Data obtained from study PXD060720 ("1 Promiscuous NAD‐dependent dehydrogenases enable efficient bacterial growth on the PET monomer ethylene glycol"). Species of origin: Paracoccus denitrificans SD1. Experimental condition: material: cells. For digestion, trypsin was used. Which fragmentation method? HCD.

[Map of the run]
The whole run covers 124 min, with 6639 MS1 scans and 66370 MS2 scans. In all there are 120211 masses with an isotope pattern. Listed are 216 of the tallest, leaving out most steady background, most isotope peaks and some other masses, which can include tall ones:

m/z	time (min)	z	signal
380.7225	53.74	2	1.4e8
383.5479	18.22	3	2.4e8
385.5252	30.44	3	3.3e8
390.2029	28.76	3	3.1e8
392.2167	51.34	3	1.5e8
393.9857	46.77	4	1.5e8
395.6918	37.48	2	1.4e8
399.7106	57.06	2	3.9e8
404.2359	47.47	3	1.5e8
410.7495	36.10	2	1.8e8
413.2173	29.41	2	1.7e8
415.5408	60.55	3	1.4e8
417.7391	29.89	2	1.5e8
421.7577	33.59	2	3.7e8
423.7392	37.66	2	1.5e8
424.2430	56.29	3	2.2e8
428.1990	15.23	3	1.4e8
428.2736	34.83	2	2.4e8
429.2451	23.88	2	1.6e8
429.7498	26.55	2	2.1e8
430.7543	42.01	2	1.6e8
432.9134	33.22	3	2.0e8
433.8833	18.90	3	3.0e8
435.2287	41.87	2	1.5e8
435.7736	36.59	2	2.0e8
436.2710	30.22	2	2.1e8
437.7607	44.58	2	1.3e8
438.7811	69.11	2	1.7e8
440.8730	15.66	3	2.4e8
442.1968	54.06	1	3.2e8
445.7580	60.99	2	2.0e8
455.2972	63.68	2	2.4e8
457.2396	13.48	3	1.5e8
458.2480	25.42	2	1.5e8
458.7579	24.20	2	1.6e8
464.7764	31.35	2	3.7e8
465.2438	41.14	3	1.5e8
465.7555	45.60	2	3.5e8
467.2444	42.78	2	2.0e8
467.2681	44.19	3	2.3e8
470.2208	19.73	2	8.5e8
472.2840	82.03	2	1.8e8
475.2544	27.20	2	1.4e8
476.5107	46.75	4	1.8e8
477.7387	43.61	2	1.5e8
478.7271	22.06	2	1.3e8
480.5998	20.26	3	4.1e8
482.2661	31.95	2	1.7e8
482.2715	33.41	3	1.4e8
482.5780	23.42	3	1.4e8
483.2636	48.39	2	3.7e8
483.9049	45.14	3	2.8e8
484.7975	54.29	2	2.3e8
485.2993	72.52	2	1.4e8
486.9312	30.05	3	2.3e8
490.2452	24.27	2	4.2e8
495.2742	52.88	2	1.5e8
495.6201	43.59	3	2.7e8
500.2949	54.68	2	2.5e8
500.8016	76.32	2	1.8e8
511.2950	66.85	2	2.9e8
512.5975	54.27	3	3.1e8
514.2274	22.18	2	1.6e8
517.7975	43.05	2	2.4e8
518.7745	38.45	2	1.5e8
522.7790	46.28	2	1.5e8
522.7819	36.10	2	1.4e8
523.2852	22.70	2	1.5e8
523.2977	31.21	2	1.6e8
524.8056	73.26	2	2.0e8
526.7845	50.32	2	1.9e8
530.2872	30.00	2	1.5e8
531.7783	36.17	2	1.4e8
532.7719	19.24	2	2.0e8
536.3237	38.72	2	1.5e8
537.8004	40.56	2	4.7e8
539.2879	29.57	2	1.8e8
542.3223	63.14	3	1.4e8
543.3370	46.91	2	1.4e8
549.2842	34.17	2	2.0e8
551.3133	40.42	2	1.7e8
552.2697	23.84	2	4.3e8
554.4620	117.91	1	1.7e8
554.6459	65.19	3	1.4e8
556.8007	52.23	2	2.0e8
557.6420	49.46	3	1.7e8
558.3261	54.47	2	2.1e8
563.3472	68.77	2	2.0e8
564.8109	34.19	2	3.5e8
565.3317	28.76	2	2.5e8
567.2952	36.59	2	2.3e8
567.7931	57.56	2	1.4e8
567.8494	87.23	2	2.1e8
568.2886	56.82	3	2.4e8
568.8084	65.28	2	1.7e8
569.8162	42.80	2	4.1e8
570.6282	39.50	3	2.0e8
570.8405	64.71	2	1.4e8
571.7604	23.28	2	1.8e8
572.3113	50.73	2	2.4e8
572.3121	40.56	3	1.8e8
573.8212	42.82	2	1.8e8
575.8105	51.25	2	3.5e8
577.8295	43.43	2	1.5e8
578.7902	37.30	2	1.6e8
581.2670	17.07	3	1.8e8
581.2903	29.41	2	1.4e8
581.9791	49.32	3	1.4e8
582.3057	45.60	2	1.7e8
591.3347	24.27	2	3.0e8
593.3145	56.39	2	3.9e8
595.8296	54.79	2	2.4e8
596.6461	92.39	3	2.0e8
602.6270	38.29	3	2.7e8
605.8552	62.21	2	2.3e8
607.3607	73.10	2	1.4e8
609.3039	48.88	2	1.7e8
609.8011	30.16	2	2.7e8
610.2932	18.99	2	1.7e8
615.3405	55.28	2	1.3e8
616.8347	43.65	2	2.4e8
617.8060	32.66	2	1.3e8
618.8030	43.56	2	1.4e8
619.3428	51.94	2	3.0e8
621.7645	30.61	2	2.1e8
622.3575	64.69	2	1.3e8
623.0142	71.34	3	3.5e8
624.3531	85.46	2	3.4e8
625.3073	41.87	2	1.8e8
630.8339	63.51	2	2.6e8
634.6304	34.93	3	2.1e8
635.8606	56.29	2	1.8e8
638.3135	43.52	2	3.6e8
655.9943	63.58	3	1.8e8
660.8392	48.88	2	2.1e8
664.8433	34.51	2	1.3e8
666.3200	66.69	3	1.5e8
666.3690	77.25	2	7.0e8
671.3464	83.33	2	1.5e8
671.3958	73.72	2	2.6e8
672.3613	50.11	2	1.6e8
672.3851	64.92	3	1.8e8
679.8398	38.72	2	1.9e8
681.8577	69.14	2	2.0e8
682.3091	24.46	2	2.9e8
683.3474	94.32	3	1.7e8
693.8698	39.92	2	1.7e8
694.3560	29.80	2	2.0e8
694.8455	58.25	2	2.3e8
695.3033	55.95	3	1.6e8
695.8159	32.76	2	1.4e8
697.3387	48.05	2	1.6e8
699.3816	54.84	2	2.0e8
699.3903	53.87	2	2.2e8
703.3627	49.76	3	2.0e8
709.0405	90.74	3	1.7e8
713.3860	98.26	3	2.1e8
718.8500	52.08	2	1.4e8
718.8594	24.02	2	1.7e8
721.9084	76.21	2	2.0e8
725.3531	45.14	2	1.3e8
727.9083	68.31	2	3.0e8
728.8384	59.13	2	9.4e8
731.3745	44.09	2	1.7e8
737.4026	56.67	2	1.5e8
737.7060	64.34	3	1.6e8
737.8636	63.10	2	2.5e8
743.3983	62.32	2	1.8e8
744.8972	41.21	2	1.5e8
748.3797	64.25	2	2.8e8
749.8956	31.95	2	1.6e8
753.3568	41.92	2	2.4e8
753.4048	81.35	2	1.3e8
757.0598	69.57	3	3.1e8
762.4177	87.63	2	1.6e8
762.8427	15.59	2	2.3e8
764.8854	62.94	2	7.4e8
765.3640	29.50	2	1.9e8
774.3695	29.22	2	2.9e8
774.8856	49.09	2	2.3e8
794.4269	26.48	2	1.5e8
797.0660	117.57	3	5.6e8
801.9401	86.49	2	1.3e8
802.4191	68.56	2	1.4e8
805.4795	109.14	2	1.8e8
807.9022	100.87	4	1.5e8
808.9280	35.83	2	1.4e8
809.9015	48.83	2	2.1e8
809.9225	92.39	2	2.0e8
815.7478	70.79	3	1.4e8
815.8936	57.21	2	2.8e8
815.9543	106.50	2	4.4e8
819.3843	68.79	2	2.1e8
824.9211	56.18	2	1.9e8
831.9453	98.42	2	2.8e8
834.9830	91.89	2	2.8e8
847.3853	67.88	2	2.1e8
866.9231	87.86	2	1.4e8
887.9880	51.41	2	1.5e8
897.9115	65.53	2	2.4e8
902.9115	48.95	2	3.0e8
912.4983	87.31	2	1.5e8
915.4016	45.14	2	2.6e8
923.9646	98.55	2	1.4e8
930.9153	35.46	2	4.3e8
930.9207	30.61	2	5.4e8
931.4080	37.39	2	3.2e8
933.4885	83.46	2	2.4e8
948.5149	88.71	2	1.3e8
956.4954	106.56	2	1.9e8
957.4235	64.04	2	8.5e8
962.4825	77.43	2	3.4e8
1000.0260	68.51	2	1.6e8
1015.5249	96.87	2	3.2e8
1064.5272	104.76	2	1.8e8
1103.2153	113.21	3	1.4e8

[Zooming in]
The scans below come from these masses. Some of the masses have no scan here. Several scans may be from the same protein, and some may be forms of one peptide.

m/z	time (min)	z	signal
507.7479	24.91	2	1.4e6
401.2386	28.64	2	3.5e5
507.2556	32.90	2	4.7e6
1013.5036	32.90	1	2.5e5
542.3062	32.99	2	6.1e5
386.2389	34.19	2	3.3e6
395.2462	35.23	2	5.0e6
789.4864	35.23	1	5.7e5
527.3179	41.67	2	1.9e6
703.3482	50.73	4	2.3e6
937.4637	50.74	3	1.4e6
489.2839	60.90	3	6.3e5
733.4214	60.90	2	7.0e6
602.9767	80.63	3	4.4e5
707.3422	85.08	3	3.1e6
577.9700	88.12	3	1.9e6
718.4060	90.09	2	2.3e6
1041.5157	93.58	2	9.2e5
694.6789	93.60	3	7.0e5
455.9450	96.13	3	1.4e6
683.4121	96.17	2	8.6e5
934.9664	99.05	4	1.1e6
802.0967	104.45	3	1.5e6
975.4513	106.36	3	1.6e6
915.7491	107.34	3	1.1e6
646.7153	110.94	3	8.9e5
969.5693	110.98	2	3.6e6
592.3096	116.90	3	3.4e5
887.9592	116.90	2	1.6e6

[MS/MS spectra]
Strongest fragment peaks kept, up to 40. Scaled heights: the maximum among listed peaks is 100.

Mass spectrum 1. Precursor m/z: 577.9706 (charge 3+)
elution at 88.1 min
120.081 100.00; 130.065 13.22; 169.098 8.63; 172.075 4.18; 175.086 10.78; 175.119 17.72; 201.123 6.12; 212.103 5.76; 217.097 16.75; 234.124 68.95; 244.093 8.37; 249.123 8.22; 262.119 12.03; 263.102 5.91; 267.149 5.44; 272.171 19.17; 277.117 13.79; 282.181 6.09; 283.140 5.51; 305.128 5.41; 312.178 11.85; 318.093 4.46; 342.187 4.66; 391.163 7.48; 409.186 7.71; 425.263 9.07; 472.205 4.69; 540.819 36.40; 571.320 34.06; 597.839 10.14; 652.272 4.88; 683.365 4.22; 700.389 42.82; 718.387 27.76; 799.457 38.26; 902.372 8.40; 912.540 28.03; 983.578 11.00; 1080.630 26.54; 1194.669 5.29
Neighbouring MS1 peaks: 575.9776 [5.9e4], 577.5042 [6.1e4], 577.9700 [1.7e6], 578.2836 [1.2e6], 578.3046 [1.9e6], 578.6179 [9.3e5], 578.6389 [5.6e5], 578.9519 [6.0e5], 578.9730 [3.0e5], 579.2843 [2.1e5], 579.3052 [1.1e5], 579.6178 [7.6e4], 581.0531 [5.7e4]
Peptide call: NFFENPALVQFIHR - high
Ion assignments:
ion	m/z
y1	175.119
y2	312.178
y3	425.263
y5	700.389
y6	799.457
y7	912.540
y8	983.578
y9	1080.630
y9^2	540.819
y10	1194.669
y10^2	597.839
b2	262.119
b3	409.186
b5	652.272
y5-NH3	683.365
y5-NH3^2	342.187
a2	234.124
int(PA)	169.098
int(NP)	212.103
int(FE-CO)	249.123
int(FE)	277.117
int(PAL)	282.181
int(NPA)	283.140
int(FEN)	391.163
F immonium	120.081
Looks chimeric with: AGDIDLSDDIFGLEPR/3 at m/z 578.28, with b3 244.093, y2 272.171, b5 472.205, y5 571.320, y6 718.387, b9 902.372

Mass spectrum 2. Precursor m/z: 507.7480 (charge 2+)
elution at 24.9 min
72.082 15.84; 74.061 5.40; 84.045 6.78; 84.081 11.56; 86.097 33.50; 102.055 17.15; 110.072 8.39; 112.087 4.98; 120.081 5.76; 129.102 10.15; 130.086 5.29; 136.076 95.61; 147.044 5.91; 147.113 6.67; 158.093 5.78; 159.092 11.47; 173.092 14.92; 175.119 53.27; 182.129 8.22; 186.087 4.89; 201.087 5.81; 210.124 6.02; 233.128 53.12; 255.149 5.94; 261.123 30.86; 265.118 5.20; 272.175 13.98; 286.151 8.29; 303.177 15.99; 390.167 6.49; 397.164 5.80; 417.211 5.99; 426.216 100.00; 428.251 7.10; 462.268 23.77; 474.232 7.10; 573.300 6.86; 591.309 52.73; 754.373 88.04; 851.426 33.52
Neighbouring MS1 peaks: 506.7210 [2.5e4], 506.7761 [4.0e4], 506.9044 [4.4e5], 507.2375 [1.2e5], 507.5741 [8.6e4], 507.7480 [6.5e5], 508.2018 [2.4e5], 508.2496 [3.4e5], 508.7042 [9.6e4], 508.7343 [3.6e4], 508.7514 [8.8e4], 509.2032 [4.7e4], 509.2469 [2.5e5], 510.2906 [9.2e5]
Peptide call: YPYETSVR - high
Ion assignments:
ion	m/z
y1	175.119
y4	462.268
y5	591.309
y6	754.373
y7	851.426
y7^2	426.216
b2	261.123
y1-NH3	158.093
y5-H2O	573.300
y7-H2O^2	417.211
a2	233.128
int(PYE)	390.167
V immonium	72.082
T immonium	74.061
E-H2O immonium	84.045
E immonium	102.055
R-NH3 immonium	112.087
Y immonium	136.076

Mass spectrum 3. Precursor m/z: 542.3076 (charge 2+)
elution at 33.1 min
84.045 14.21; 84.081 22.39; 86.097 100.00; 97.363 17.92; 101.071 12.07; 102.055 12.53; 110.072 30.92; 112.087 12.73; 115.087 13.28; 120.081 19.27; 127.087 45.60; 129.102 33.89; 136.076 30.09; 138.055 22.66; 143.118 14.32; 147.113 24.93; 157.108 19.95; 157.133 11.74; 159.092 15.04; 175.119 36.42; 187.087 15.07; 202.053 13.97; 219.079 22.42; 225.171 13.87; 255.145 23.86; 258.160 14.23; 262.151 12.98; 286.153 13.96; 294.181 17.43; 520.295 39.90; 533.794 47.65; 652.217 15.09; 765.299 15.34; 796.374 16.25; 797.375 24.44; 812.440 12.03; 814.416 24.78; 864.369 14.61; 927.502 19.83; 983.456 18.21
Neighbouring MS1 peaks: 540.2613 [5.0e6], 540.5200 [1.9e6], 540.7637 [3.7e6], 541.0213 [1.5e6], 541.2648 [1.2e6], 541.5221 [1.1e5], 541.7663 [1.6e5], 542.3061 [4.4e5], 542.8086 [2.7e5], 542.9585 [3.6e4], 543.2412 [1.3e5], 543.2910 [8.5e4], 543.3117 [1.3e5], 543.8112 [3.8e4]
Peptide call: RIPTGWTPR - high
Ion assignments:
ion	m/z
y1	175.119
y7	814.416
y8	927.502
b7	812.440
y1-H2O	157.108
y2-NH3	255.145
prec-NH3^2	533.794
L/I immonium	86.097
R-NH3 immonium	112.087
W immonium	159.092

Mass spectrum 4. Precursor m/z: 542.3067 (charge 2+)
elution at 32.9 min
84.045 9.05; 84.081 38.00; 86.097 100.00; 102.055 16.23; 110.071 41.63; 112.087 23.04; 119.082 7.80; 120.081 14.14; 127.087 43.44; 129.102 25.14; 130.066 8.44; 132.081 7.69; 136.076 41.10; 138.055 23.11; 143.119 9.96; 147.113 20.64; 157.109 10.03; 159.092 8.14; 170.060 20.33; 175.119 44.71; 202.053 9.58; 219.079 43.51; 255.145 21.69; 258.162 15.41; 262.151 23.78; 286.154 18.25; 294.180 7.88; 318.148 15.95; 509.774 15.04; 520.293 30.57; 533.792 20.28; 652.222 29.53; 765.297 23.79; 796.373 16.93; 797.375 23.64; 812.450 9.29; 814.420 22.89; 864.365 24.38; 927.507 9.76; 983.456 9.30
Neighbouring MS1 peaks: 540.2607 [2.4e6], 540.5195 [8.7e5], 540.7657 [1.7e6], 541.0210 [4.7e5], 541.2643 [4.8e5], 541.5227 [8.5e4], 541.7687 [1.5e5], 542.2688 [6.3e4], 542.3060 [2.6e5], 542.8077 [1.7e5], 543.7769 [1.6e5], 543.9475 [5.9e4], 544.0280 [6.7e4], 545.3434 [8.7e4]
The same precursor as scan 3 and at about the same time. Recurring here: that scan's b7, y1, y7 and y8.
Peptide call: RIPTGWTPR - high
Ion assignments:
ion	m/z
y1	175.119
y7	814.420
y8	927.507
b7	812.450
y1-H2O	157.109
y2-NH3	255.145
prec-NH3^2	533.792
L/I immonium	86.097
R-NH3 immonium	112.087
W immonium	159.092

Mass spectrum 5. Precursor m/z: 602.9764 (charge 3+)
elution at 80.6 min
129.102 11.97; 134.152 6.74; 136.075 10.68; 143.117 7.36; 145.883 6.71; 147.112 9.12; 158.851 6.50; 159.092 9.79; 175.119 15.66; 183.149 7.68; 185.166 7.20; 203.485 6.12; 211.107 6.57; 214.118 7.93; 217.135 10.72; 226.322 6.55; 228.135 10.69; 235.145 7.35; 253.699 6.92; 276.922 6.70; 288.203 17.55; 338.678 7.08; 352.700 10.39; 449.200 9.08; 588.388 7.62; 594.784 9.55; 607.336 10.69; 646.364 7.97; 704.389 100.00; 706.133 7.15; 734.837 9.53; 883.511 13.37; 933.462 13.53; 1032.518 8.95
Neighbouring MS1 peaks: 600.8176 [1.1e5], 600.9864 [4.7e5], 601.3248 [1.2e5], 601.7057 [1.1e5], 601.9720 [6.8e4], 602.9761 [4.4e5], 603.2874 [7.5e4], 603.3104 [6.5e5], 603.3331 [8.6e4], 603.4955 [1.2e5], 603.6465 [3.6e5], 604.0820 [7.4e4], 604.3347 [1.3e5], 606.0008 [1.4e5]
Peptide call: VQPSTYVVNDPFWVR - fairly high
Ion assignments:
ion	m/z
y1	175.119
y4	607.336
y5	704.389
y5^2	352.700
y7	933.462
y8	1032.518
b2	228.135
b2-NH3	211.107
int(VN)	214.118
Y immonium	136.075
W immonium	159.092

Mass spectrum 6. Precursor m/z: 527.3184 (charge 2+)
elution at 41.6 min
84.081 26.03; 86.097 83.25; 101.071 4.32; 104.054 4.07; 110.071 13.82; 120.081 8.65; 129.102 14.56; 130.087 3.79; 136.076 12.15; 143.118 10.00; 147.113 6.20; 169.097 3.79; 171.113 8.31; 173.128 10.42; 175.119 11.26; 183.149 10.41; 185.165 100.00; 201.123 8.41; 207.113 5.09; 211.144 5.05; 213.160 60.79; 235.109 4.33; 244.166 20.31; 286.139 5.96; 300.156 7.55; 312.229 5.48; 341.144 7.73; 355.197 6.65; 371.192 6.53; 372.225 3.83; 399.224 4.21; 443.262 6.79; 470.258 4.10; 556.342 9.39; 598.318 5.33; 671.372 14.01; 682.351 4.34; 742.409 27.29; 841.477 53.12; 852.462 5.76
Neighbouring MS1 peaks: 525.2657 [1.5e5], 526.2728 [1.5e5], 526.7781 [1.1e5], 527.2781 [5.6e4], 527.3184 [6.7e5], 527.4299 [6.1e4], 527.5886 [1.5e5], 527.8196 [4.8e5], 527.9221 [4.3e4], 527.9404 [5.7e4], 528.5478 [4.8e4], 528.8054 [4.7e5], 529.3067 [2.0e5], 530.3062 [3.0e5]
Peptide call: VIVADLAQPK - high
Ion assignments:
ion	m/z
y1	147.113
y2	244.166
y3	372.225
y4	443.262
y5	556.342
y6	671.372
y7	742.409
y8	841.477
b2	213.160
b3	312.229
y1-H2O	129.102
y1-NH3	130.087
y3-NH3	355.197
a2	185.165
int(VA-CO)	143.118
int(VA)	171.113
int(VAD)	286.139
int(ADL)	300.156
int(ADLA)	371.192
int(IVAD)	399.224
K-NH3 immonium	84.081
L/I immonium	86.097
Q immonium	101.071

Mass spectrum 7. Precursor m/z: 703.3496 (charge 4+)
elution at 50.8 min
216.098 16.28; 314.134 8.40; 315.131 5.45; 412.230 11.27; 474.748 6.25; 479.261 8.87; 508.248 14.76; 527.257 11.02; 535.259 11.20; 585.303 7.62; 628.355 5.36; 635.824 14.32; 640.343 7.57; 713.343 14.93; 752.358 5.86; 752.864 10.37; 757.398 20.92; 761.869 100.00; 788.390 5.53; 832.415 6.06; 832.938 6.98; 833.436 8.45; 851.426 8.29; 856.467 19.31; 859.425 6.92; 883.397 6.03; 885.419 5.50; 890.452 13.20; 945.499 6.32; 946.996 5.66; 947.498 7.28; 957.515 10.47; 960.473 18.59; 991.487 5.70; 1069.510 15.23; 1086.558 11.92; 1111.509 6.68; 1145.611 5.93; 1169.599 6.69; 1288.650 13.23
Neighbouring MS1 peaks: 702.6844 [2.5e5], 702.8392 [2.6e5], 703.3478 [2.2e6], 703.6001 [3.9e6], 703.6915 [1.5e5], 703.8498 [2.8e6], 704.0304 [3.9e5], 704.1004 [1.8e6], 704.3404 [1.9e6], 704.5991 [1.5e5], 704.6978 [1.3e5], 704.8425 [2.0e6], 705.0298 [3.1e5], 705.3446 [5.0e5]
Peptide call: RPVFQEVTETTPPGTTPSGGMIDAGHK - fairly high
Ion assignments:
ion	m/z
y4	412.230
y5	527.257
y6	640.343
y9	885.419
y11	1069.510
y11^2	535.259
y15^2	713.343
y16^2	761.869
y16^3	508.248
b5	628.355
b6	757.398
b7	856.467
b8	957.515
b8^2	479.261
b9	1086.558
b11	1288.650
y16-H2O^2	752.864
b10-H2O	1169.599
b10-H2O^2	585.303
b11-H2O^2	635.824

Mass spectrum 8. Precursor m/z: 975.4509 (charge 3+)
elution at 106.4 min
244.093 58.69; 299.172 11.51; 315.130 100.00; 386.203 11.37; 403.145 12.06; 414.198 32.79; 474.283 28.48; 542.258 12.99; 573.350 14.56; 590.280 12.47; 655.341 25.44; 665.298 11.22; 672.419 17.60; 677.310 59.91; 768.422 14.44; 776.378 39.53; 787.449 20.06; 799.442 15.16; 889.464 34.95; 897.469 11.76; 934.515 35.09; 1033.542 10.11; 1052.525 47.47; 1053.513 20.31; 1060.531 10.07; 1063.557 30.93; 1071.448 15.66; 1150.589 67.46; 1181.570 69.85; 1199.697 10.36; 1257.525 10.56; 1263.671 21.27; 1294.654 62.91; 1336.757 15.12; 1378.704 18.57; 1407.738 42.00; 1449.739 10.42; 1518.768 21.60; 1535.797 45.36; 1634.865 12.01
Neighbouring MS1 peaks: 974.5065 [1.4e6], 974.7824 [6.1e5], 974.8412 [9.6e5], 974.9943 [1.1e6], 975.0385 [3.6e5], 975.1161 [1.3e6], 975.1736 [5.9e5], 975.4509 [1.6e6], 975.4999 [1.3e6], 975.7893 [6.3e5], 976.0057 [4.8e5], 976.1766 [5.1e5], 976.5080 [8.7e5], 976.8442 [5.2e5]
Peptide call: EQGNHVSFGDWTDADLSEFDVVWLR with an M+2 precursor - high
Ion assignments:
ion	m/z
y3	474.283
y4	573.350
y5	672.419
y6	787.449
y7	934.515
y8	1063.557
y9	1150.589
y10	1263.671
y11	1378.704
y12	1449.739
b3	315.130
b6	665.298
b10	1071.448
b11	1257.525
int(TDAD)	403.145

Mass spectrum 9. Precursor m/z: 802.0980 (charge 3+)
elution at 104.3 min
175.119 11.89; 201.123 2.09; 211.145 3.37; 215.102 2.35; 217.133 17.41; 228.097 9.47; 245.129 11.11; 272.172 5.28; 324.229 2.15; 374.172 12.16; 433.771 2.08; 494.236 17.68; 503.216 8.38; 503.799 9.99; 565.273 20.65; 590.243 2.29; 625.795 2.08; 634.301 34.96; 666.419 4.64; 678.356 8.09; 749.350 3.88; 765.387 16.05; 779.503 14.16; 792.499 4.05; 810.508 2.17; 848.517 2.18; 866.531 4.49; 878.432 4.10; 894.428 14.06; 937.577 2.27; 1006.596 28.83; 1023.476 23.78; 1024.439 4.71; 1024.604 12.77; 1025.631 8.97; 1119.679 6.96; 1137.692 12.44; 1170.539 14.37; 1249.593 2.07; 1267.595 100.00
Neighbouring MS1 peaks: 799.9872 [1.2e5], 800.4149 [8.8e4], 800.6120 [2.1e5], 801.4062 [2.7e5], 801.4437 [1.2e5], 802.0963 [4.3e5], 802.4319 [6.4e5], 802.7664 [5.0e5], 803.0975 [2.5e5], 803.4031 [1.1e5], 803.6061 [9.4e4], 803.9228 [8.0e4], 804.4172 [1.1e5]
Peptide call: VDLKPLISASIPFEESIAGFDR - high
Ion assignments:
ion	m/z
y1	175.119
y4	494.236
y5	565.273
y6	678.356
y7	765.387
y8	894.428
y9	1023.476
y10	1170.539
y11	1267.595
y11^2	634.301
b2	215.102
b6	666.419
b7	779.503
b8	866.531
b8^2	433.771
b9	937.577
b10	1024.604
b11	1137.692
y11-H2O	1249.593
y11-NH3^2	625.795
b8-H2O	848.517
b10-H2O	1006.596
b10-H2O^2	503.799
b11-H2O	1119.679
int(IS)	201.123
int(PL)	211.145
int(PF-CO)	217.133
int(PF)	245.129
int(PLI)	324.229
int(PFE)	374.172
int(PFEE)	503.216
int(PFEES)	590.243

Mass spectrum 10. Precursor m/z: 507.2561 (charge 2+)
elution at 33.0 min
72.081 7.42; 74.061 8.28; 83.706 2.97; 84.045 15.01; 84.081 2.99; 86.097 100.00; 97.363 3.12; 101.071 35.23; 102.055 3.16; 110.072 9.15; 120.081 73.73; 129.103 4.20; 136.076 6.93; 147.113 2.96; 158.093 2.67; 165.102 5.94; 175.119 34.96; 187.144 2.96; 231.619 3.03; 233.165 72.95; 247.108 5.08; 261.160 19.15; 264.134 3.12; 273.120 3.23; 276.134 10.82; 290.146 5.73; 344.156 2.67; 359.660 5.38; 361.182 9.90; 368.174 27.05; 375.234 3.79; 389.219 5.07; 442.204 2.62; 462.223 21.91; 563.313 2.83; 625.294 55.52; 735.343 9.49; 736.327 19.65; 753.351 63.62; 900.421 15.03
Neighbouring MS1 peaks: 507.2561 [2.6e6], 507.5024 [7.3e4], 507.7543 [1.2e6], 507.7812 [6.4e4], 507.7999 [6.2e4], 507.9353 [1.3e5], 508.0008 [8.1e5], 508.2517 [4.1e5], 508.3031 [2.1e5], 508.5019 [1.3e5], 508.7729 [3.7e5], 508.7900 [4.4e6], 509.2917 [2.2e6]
Peptide call: LFQYTADR - high
Ion assignments:
ion	m/z
y1	175.119
y2	290.146
y3	361.182
y4^2	231.619
y5	625.294
y6	753.351
y7	900.421
b2	261.160
b3	389.219
y1-NH3	158.093
y2-NH3	273.120
y3-NH3	344.156
y6-H2O	735.343
y6-NH3	736.327
y6-H2O^2	368.174
y7-NH3^2	442.204
a2	233.165
int(FQ)	276.134
T immonium	74.061
Q-NH3 immonium	84.045
L/I immonium	86.097
Q immonium	101.071
F immonium	120.081
Y immonium	136.076

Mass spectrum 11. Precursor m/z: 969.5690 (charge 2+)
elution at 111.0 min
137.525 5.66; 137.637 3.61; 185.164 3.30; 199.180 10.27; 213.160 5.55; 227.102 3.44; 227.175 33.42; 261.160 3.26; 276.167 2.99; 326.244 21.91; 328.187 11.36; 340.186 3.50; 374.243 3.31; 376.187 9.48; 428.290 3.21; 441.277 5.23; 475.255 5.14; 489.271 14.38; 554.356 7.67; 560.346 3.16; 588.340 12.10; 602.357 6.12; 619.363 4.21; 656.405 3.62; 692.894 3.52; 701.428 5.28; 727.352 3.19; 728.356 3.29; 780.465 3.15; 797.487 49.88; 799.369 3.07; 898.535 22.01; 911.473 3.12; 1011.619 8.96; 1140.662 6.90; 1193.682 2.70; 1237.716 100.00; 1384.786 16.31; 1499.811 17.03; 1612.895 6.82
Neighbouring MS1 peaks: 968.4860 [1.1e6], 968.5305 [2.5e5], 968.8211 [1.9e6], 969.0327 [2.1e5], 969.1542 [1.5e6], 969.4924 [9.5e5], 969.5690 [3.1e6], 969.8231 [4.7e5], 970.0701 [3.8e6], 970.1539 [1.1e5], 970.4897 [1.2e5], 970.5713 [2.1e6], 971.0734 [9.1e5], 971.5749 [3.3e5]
Peptide call: LLVLDFPELTPPTLITR - high
Ion assignments:
ion	m/z
y2	276.167
y7	797.487
y8	898.535
y9	1011.619
y10	1140.662
y11	1237.716
y11^2	619.363
y12	1384.786
y12^2	692.894
y13	1499.811
y14	1612.895
b2	227.175
b3	326.244
b5	554.356
b6	701.428
b7-H2O	780.465
a2	199.180
int(LV-CO)	185.164
int(LV)	213.160
int(PE)	227.102
int(VLD)	328.187
int(PEL)	340.186
int(LDF)	376.187
int(VLDF)	475.255

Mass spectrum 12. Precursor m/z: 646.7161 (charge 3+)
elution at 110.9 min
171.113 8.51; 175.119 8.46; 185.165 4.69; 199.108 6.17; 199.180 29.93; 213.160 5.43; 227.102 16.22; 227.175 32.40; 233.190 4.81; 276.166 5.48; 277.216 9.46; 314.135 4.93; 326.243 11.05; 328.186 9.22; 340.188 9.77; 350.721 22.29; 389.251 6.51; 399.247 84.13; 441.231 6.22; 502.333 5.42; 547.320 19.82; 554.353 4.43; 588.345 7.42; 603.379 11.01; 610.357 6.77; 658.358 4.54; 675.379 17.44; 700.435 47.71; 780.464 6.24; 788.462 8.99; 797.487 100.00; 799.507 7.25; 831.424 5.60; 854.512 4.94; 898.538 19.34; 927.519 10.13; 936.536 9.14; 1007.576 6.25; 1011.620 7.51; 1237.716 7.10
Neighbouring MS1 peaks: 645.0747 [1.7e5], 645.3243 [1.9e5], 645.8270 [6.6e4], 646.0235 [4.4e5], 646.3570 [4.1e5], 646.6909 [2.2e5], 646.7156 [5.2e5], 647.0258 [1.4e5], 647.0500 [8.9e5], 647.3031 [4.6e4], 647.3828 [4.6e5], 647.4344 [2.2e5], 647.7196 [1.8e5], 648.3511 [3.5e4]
The same neutral mass as scan 11, at another charge and at about the same time. Shared peaks include scan 11's b2, b3, b5, y2, y7, y8, y9 and y11.
Peptide call: LLVLDFPELTPPTLITR - high
Ion assignments:
ion	m/z
y1	175.119
y2	276.166
y3	389.251
y4	502.333
y5	603.379
y6	700.435
y6^2	350.721
y7	797.487
y7^2	399.247
y8	898.538
y9	1011.620
y11	1237.716
b2	227.175
b3	326.243
b5	554.353
b8	927.519
y11-H2O^2	610.357
b7-H2O	780.464
a2	199.180
int(LV-CO)	185.165
int(TP)	199.108
int(LV)	213.160
int(PE)	227.102
int(VLD)	328.186
int(PEL)	340.188
int(PELT)	441.231
Looks chimeric with: IGLPTDYAVAFLQGTLTR/3 at m/z 646.02, with b2 171.113, y5 547.320, y6 675.379, y7 788.462, b8 831.424

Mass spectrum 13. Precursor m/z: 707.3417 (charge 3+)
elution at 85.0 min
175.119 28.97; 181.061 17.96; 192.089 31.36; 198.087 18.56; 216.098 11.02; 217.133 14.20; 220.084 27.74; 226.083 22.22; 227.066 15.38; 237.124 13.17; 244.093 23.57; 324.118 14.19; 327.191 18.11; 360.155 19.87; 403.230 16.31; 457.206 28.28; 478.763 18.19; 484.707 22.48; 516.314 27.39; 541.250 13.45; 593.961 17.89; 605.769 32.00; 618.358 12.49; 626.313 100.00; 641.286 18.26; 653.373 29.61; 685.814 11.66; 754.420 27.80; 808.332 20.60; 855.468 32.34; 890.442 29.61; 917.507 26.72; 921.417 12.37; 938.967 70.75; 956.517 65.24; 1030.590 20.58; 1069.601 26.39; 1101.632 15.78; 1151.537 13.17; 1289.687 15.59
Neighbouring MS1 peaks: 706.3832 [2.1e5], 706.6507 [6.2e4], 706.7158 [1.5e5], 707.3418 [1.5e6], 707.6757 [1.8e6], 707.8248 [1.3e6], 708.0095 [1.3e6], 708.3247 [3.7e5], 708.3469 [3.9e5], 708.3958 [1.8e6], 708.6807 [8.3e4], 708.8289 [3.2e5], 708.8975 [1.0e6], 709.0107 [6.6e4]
Peptide call: QDPPFDMGYITTTHLLDR - high
Ion assignments:
ion	m/z
y1	175.119
y3	403.230
y4	516.314
y5	653.373
y5^2	327.191
y6	754.420
y7	855.468
y8	956.517
y8^2	478.763
y9	1069.601
y11	1289.687
y15^2	890.442
y15^3	593.961
y16^2	938.967
y16^3	626.313
b2	244.093
b2-H2O	226.083
b2-NH3	227.066
b3-NH3	324.118
a2	216.098
int(PFD)	360.155
int(DPPF)	457.206

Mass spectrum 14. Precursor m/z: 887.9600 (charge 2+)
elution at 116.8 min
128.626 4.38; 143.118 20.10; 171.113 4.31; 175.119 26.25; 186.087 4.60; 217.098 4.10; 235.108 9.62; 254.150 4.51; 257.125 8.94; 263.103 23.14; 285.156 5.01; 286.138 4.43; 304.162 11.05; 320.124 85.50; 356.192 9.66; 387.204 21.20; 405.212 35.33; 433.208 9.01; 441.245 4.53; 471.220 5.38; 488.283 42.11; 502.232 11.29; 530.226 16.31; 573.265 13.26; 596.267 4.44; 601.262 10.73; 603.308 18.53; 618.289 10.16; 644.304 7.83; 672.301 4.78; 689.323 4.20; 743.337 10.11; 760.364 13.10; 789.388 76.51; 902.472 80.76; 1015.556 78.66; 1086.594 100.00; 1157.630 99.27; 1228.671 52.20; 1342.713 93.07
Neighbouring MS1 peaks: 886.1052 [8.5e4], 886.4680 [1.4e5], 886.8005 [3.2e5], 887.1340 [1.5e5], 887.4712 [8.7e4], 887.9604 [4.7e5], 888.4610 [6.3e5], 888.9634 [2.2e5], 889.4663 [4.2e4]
Peptide call: FDGINAAALIWDAIER - high
Ion assignments:
ion	m/z
y1	175.119
y2	304.162
y4	488.283
y5	603.308
y6	789.388
y7	902.472
y8	1015.556
y9	1086.594
y10	1157.630
y11	1228.671
y12	1342.713
b2	263.103
b3	320.124
b4	433.208
b6	618.289
b7	689.323
b8	760.364
b5-NH3	530.226
b6-NH3	601.262
b7-NH3	672.301
b8-NH3	743.337
a2	235.108
a4	405.212
int(GI-CO)	143.118
int(GI)	171.113
int(NA)	186.087
int(NAA)	257.125
int(GIN)	285.156
int(DGI)	286.138
int(GINA)	356.192

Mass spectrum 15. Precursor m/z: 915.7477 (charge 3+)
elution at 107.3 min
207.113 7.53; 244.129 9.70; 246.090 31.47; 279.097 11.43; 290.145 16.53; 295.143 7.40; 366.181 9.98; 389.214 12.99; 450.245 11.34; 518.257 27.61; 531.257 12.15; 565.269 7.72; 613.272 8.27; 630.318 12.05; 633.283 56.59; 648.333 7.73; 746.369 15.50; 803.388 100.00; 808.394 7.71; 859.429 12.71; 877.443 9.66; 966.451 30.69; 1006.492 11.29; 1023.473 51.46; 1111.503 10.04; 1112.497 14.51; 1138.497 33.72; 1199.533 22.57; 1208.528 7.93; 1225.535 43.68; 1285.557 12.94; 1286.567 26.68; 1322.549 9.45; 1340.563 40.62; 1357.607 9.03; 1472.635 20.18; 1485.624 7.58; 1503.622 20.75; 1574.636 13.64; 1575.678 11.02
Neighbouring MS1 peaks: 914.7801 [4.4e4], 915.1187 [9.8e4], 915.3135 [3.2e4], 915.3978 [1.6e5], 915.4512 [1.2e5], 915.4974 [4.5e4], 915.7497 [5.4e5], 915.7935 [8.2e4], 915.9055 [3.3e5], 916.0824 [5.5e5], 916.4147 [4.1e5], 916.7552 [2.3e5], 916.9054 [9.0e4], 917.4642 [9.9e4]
Peptide call: unidentified

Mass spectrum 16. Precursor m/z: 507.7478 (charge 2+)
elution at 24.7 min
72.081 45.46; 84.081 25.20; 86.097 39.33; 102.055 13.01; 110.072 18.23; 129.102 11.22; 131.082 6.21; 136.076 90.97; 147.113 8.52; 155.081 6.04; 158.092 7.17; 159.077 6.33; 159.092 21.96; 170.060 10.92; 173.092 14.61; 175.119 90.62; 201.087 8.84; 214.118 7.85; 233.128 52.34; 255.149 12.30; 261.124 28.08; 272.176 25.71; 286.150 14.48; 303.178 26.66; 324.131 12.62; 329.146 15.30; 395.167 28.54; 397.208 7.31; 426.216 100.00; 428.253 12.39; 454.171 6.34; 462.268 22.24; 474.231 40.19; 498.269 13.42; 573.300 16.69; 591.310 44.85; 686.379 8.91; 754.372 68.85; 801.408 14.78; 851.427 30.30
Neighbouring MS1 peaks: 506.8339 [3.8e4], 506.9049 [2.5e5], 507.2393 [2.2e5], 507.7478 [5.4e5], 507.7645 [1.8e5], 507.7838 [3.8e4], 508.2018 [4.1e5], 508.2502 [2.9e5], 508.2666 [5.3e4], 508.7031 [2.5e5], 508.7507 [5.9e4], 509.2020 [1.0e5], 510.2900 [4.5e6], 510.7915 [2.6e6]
Same precursor as scan 2 and at about the same time. Shared peaks include that scan's b2, y1, y4, y5, y6, y7 and y7^2.
Peptide call: YPYETSVR - high
Ion assignments:
ion	m/z
y1	175.119
y4	462.268
y5	591.310
y6	754.372
y7	851.427
y7^2	426.216
b2	261.124
y1-NH3	158.092
y5-H2O	573.300
a2	233.128
V immonium	72.081
E immonium	102.055
Y immonium	136.076

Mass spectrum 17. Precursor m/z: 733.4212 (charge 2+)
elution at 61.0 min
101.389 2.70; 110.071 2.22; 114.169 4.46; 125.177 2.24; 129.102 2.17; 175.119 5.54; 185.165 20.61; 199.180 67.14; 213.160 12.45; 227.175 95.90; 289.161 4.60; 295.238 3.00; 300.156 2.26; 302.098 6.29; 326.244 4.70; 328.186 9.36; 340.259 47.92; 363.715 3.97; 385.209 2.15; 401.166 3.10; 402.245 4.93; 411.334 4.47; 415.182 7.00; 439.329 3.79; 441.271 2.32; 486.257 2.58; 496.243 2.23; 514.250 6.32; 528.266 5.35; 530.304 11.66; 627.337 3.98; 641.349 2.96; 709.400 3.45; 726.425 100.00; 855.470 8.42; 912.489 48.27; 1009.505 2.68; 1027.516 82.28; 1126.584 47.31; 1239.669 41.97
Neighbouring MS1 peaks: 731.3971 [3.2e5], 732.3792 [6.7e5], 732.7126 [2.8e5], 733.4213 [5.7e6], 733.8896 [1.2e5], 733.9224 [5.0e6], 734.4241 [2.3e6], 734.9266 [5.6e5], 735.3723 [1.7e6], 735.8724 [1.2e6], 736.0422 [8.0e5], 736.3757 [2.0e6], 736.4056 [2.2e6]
Peptide call: IILVDGEPVGAINR - high
Ion assignments:
ion	m/z
y1	175.119
y2	289.161
y3	402.245
y5	530.304
y7	726.425
y7^2	363.715
y8	855.470
y9	912.489
y10	1027.516
y11	1126.584
y12	1239.669
b2	227.175
b3	340.259
b4	439.329
y7-NH3	709.400
y10-H2O	1009.505
a2	199.180
a4	411.334
int(LV-CO)	185.165
int(LV)	213.160
int(DGE)	302.098
int(ILV)	326.244
int(LVD)	328.186
int(LVDG)	385.209
int(VDGE)	401.166
int(ILVD)	441.271

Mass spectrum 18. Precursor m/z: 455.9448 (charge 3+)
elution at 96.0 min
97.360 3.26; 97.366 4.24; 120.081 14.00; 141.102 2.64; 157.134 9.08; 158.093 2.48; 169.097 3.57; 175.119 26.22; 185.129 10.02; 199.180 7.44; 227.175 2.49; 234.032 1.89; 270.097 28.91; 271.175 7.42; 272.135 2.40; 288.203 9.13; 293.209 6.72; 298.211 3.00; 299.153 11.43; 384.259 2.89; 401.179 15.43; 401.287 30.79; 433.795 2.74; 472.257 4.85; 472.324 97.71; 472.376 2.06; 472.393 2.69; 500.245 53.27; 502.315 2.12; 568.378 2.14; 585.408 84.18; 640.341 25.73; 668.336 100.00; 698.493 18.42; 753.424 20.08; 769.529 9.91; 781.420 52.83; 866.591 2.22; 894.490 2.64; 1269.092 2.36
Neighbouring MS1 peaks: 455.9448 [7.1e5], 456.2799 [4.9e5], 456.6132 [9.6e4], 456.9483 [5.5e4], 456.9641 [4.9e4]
Peptide call: RDEVPAILALLR - high
Ion assignments:
ion	m/z
y1	175.119
y2	288.203
y3	401.287
y4	472.324
y5	585.408
y5^2	293.209
y6	698.493
y7	769.529
y8^2	433.795
b2	272.135
b3	401.179
b4	500.245
b5^2	299.153
b6	668.336
b7	781.420
y1-NH3	158.093
y2-NH3	271.175
y3-NH3	384.259
y5-NH3	568.378
a6	640.341
a7	753.424
int(PA-CO)	141.102
int(AI-CO)	157.134
int(PA)	169.097
int(AI)	185.129
int(IL-CO)	199.180
int(IL)	227.175
int(AIL)	298.211

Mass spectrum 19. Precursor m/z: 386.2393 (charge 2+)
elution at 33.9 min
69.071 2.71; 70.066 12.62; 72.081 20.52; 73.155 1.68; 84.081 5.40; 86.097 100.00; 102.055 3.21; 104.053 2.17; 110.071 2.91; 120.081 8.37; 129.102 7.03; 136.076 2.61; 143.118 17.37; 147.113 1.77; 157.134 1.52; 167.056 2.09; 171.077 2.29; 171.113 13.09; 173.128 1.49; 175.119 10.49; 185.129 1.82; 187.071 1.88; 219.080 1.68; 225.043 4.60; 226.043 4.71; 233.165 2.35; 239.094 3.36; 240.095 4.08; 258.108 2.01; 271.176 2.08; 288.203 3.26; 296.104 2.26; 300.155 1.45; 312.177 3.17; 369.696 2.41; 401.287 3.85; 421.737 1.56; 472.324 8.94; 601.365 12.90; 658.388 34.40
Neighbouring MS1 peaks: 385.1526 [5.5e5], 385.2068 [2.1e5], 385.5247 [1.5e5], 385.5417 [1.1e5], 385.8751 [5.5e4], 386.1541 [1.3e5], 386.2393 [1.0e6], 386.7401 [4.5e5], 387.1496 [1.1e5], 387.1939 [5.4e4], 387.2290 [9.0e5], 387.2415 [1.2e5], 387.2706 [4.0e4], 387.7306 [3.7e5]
Peptide call: IGEALIR - high
Ion assignments:
ion	m/z
y1	175.119
y2	288.203
y3	401.287
y4	472.324
y5	601.365
y6	658.388
b2	171.113
b3	300.155
y2-NH3	271.176
a2	143.118
int(AL-CO)	157.134
int(AL)	185.129
int(GE)	187.071
int(GEA)	258.108
L/I immonium	86.097
E immonium	102.055

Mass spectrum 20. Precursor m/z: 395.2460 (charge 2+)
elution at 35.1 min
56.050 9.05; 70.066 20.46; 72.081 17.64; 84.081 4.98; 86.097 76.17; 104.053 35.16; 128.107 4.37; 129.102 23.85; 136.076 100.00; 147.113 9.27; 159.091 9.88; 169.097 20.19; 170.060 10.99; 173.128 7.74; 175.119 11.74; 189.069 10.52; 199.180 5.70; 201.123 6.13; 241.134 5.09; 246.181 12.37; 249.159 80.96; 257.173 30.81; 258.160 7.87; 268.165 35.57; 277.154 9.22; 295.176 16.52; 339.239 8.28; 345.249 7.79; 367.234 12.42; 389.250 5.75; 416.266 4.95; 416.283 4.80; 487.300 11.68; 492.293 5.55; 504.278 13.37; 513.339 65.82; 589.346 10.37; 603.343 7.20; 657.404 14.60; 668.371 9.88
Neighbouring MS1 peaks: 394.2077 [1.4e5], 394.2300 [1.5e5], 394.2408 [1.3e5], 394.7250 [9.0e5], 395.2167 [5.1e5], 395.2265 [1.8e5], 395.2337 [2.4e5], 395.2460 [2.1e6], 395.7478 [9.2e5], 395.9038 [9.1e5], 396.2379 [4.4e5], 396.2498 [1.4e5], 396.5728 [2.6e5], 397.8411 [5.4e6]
Peptide call: YLPAVVK - high
Ion assignments:
ion	m/z
y1	147.113
y2	246.181
y3	345.249
y4	416.283
y5	513.339
y5^2	257.173
b2	277.154
y1-H2O	129.102
a2	249.159
int(PA)	169.097
int(PAV)	268.165
int(PAVV)	367.234
P immonium	70.066
V immonium	72.081
K-NH3 immonium	84.081
L/I immonium	86.097
Y immonium	136.076

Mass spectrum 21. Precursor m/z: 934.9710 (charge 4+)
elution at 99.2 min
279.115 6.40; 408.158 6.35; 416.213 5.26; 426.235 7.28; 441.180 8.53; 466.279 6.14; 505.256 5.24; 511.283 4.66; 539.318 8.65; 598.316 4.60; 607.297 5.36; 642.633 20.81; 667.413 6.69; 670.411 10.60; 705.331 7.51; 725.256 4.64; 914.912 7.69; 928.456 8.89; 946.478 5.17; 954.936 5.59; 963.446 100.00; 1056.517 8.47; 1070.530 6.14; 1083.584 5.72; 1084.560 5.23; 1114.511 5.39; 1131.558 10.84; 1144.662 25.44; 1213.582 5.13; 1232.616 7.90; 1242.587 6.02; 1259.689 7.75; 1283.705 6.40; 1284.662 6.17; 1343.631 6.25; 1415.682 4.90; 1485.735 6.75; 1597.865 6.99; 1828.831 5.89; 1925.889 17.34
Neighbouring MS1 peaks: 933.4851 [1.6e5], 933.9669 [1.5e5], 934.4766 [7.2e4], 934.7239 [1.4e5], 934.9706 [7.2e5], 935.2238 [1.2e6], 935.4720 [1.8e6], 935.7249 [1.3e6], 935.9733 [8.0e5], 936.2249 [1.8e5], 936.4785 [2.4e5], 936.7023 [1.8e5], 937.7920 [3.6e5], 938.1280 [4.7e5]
Peptide call: LTGSGLSITEWKPVTGAIPPMDAATWQAEFDKYR - fairly high
Ion assignments:
ion	m/z
y3	466.279
y7	928.456
y8	1056.517
y9	1242.587
y10	1343.631
y12	1485.735
y15	1828.831
y15^2	914.912
y16	1925.889
y16^2	963.446
y16^3	642.633
y22^2	1232.616
b5	416.213
y16-NH3^2	954.936
b6-H2O	511.283
b7-H2O	598.316
int(PVTGA)	426.235
int(PPMD)	441.180
int(PVTGAI)	539.318
Looks chimeric with: M(+15.99)FEWDPYTLPIIAEK/2 at m/z 934.96, with y6 670.411, b5 725.256, y10 1144.662, y11 1259.689

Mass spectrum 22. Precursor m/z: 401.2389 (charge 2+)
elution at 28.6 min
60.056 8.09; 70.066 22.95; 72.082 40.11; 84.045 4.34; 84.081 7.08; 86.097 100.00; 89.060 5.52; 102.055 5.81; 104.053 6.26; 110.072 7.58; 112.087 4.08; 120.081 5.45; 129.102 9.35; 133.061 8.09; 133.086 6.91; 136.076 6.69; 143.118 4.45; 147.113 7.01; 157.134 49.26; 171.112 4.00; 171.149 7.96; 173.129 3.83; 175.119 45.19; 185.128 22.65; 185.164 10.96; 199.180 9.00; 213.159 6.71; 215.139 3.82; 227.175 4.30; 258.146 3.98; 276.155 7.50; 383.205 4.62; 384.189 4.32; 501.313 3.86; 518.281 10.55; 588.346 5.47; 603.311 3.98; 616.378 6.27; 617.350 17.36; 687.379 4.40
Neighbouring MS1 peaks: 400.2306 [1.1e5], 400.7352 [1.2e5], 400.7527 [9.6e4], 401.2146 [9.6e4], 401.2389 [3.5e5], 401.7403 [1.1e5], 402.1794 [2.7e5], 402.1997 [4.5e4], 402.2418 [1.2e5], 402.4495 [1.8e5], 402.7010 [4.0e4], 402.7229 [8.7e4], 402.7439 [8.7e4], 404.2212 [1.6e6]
Peptide call: ALVLEEK - fairly high
Ion assignments:
ion	m/z
y1	147.113
y2	276.155
y4	518.281
y5	617.350
b2	185.128
y1-H2O	129.102
y2-H2O	258.146
a2	157.134
int(LV-CO)	185.164
int(LV)	213.159
V immonium	72.082
E-H2O immonium	84.045
K-NH3 immonium	84.081
L/I immonium	86.097
E immonium	102.055

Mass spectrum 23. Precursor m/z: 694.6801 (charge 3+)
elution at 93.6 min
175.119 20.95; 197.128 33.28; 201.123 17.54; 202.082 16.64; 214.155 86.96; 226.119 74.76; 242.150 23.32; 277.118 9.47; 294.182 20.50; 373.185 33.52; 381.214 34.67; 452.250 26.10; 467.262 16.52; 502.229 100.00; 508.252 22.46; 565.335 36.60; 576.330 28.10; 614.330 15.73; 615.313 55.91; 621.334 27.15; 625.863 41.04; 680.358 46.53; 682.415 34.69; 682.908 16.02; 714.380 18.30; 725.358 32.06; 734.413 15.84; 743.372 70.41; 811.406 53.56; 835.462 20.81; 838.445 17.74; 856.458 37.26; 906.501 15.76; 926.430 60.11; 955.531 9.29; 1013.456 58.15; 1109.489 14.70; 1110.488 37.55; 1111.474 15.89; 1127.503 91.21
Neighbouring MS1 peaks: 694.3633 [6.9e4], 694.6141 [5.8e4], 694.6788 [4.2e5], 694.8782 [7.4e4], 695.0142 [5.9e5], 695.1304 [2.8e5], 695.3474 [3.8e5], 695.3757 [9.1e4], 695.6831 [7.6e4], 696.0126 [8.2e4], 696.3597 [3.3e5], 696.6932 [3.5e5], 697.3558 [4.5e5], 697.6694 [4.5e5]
Peptide call: QIPQFELVNSDMDLASFK - high
Ion assignments:
ion	m/z
y2	294.182
y3	381.214
y4	452.250
y5	565.335
y6	680.358
y7	811.406
y8	926.430
y9	1013.456
y10	1127.503
b2	242.150
b4	467.262
b5	614.330
b6	743.372
b7	856.458
b8	955.531
y10-H2O	1109.489
y10-NH3	1110.488
b6-H2O	725.358
b7-H2O	838.445
a2	214.155
int(NS)	202.082
int(PQ)	226.119
int(FE)	277.118
int(PQF)	373.185
int(PQFE)	502.229
int(PQFEL)	615.313
int(PQFELV)	714.380

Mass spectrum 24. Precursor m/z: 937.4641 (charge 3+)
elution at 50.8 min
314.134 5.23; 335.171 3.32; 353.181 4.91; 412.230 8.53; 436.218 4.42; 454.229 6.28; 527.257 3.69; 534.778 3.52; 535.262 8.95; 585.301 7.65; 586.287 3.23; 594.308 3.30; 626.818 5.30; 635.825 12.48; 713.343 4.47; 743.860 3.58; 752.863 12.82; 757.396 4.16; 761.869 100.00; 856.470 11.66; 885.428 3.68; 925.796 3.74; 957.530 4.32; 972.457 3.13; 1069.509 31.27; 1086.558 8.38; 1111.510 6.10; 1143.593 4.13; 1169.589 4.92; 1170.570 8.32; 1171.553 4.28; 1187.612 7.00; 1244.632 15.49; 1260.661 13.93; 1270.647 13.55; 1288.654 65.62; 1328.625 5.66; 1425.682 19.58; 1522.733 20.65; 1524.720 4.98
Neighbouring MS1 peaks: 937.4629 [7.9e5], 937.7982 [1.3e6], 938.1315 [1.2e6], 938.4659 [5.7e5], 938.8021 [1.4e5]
The same neutral mass as scan 7, at another charge and at about the same time. Recurring here: scan 7's b11, y4, y5, y9, y11, y11^2, y15^2 and y16^2.
Peptide call: RPVFQEVTETTPPGTTPSGGMIDAGHK - high
Ion assignments:
ion	m/z
y4	412.230
y5	527.257
y9	885.428
y10	972.457
y11	1069.509
y11^2	535.262
y14	1328.625
y15	1425.682
y15^2	713.343
y16	1522.733
y16^2	761.869
b6	757.396
b7	856.470
b9	1086.558
b10	1187.612
b10^2	594.308
b11	1288.654
y16-H2O^2	752.863
b9-H2O^2	534.778
b10-H2O	1169.589
b10-H2O^2	585.301
b11-H2O	1270.647
b11-H2O^2	635.825
a11	1260.661
int(TPPG)	353.181
int(PPGTT)	454.229

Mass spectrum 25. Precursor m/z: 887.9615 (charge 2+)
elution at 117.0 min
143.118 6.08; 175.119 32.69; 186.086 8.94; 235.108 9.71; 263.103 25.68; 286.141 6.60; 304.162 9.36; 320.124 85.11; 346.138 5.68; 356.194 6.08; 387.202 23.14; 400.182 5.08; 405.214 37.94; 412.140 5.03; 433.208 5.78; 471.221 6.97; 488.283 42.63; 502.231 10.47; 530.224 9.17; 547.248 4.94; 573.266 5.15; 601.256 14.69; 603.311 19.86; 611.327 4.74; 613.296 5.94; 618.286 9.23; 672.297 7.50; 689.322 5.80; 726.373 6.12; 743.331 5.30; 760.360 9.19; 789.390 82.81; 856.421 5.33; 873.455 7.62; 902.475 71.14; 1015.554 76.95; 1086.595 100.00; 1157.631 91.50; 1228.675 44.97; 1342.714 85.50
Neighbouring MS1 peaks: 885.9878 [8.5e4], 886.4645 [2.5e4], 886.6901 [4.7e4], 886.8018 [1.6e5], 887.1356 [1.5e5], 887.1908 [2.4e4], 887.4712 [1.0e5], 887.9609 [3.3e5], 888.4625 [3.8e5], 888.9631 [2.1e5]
The same precursor as scan 14 and at about the same time. The peaks in common include scan 14's y5, y6, y7, y8, y9, y10, y11 and y12.
Peptide call: FDGINAAALIWDAIER - high
Ion assignments:
ion	m/z
y1	175.119
y2	304.162
y4	488.283
y5	603.311
y6	789.390
y7	902.475
y8	1015.554
y9	1086.595
y10	1157.631
y11	1228.675
y12	1342.714
b2	263.103
b3	320.124
b4	433.208
b5	547.248
b6	618.286
b7	689.322
b8	760.360
b9	873.455
b5-NH3	530.224
b6-NH3	601.256
b7-NH3	672.297
b8-NH3	743.331
b9-NH3	856.421
a2	235.108
a4	405.214
int(NA)	186.086
int(DGI)	286.141
int(GINA)	356.194
int(DGIN)	400.182

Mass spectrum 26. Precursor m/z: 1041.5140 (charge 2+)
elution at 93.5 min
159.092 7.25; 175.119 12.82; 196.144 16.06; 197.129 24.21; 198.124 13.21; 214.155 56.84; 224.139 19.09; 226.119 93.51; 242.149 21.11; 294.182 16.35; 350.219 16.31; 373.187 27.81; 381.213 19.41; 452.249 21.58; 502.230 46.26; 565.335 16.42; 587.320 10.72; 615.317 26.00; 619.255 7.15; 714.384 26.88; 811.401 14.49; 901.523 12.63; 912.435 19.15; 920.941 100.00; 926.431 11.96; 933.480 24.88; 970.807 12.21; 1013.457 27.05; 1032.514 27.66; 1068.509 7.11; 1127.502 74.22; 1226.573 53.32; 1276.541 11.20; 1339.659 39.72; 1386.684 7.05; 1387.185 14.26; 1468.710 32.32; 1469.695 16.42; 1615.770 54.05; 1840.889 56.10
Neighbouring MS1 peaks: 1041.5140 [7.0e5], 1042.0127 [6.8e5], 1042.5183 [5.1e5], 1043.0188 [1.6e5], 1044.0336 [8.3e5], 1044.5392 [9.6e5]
Same neutral mass as scan 23, at another charge and at about the same time. Shared peaks include scan 23's y2, y3, y4, y5, y7, y8, y9 and y10.
Peptide call: QIPQFELVNSDMDLASFK - high
Ion assignments:
ion	m/z
y2	294.182
y3	381.213
y4	452.249
y5	565.335
y7	811.401
y8	926.431
y9	1013.457
y10	1127.502
y11	1226.573
y12	1339.659
y13	1468.710
y14	1615.770
y16	1840.889
y16^2	920.941
b2	242.149
y16-NH3^2	912.435
b2-H2O	224.139
a2	214.155
prec-H2O^2	1032.514
int(PQ-CO)	198.124
int(PQ)	226.119
int(PQF)	373.187
int(PQFE)	502.230
int(PQFEL)	615.317
int(PQFELV)	714.384

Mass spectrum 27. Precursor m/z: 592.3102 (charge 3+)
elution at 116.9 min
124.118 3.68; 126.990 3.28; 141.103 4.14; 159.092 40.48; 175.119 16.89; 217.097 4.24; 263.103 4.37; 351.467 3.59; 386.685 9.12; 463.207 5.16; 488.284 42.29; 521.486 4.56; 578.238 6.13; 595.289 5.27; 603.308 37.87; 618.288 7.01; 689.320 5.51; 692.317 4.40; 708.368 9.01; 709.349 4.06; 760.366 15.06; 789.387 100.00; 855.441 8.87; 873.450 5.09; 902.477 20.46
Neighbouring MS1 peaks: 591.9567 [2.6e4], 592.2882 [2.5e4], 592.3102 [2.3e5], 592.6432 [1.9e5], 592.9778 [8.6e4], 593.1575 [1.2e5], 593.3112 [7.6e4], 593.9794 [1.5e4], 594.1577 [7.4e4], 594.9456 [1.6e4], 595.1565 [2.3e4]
The same neutral mass as scan 25, at another charge and at about the same time. The peaks in common include that scan's b7, b8, b9, y1, y4, y5, y6 and y7.
Peptide call: FDGINAAALIWDAIER - high
Ion assignments:
ion	m/z
y1	175.119
y4	488.284
y5	603.308
y6	789.387
y7	902.477
b2	263.103
b6	618.288
b7	689.320
b8	760.366
b9	873.450
y6-NH3^2	386.685
b9-H2O	855.441
W immonium	159.092

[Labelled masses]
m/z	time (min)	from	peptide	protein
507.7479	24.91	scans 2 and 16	YPYETSVR	ctaA
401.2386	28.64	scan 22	ALVLEEK	Alcohol dehydrogenase GroES domain protein (A1B411)
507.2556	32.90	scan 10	LFQYTADR	gshB
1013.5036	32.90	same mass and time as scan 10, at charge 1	LFQYTADR	gshB
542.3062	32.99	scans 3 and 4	RIPTGWTPR	ctaA
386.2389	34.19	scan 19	IGEALIR	GCN5-related N-acetyltransferase (A1B8L2)
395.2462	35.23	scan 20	YLPAVVK	gshB
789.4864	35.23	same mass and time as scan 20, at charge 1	YLPAVVK	gshB
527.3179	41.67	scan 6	VIVADLAQPK	Alcohol dehydrogenase GroES domain protein (A1B411)
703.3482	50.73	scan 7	RPVFQEVTETTPPGTTPSGGMIDAGHK	ctaA
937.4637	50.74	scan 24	RPVFQEVTETTPPGTTPSGGMIDAGHK	ctaA
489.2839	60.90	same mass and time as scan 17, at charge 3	IILVDGEPVGAINR	gshB
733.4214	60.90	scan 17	IILVDGEPVGAINR	gshB
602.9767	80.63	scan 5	VQPSTYVVNDPFWVR	gshB
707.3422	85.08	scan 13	QDPPFDMGYITTTHLLDR	gshB
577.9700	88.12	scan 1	NFFENPALVQFIHR	ctaA
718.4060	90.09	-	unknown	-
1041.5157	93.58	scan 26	QIPQFELVNSDMDLASFK	ctaA
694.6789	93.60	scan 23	QIPQFELVNSDMDLASFK	ctaA
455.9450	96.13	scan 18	RDEVPAILALLR	GCN5-related N-acetyltransferase (A1B8L2)
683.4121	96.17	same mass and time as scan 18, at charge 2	RDEVPAILALLR	GCN5-related N-acetyltransferase (A1B8L2)
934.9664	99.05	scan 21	LTGSGLSITEWKPVTGAIPPMDAATWQAEFDKYR	ctaA
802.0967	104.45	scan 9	VDLKPLISASIPFEESIAGFDR	Alcohol dehydrogenase GroES domain protein (A1B411)
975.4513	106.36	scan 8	EQGNHVSFGDWTDADLSEFDVVWLR with an M+2 precursor	gshB
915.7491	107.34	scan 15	unknown	-
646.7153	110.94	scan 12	LLVLDFPELTPPTLITR	gshB
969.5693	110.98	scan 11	LLVLDFPELTPPTLITR	gshB
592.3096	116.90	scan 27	FDGINAAALIWDAIER	gshB
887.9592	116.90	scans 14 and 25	FDGINAAALIWDAIER	gshB

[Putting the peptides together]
- Scans 1, 2, 3, 4, 7, 16, 21, 23, 24 and 26: 6 peptides of Heme A synthase (ctaA, A1B8C2). These scans cover residues 4-30, 59-110, 142-150, 278-291 and 370-377 of its 381 residues.
- Scans 5, 8, 10, 11, 12, 13, 14, 17, 20, 25 and 27: 8 peptides of Glutathione synthetase (gshB, A1B932). These scans cover residues 36-43, 63-120, 126-142, 200-206, 211-224 and 295-310 of its 316 residues.
- Scans 6, 9 and 22: 3 peptides of Alcohol dehydrogenase GroES domain protein (Pden_2163, A1B411). These scans cover residues 3-9, 193-202 and 307-328 of its 345 residues.
- Scans 18 and 19: 2 peptides of GCN5-related N-acetyltransferase (Pden_3790, A1B8L2). These scans cover residues 12-23 and 99-105 of its 150 residues.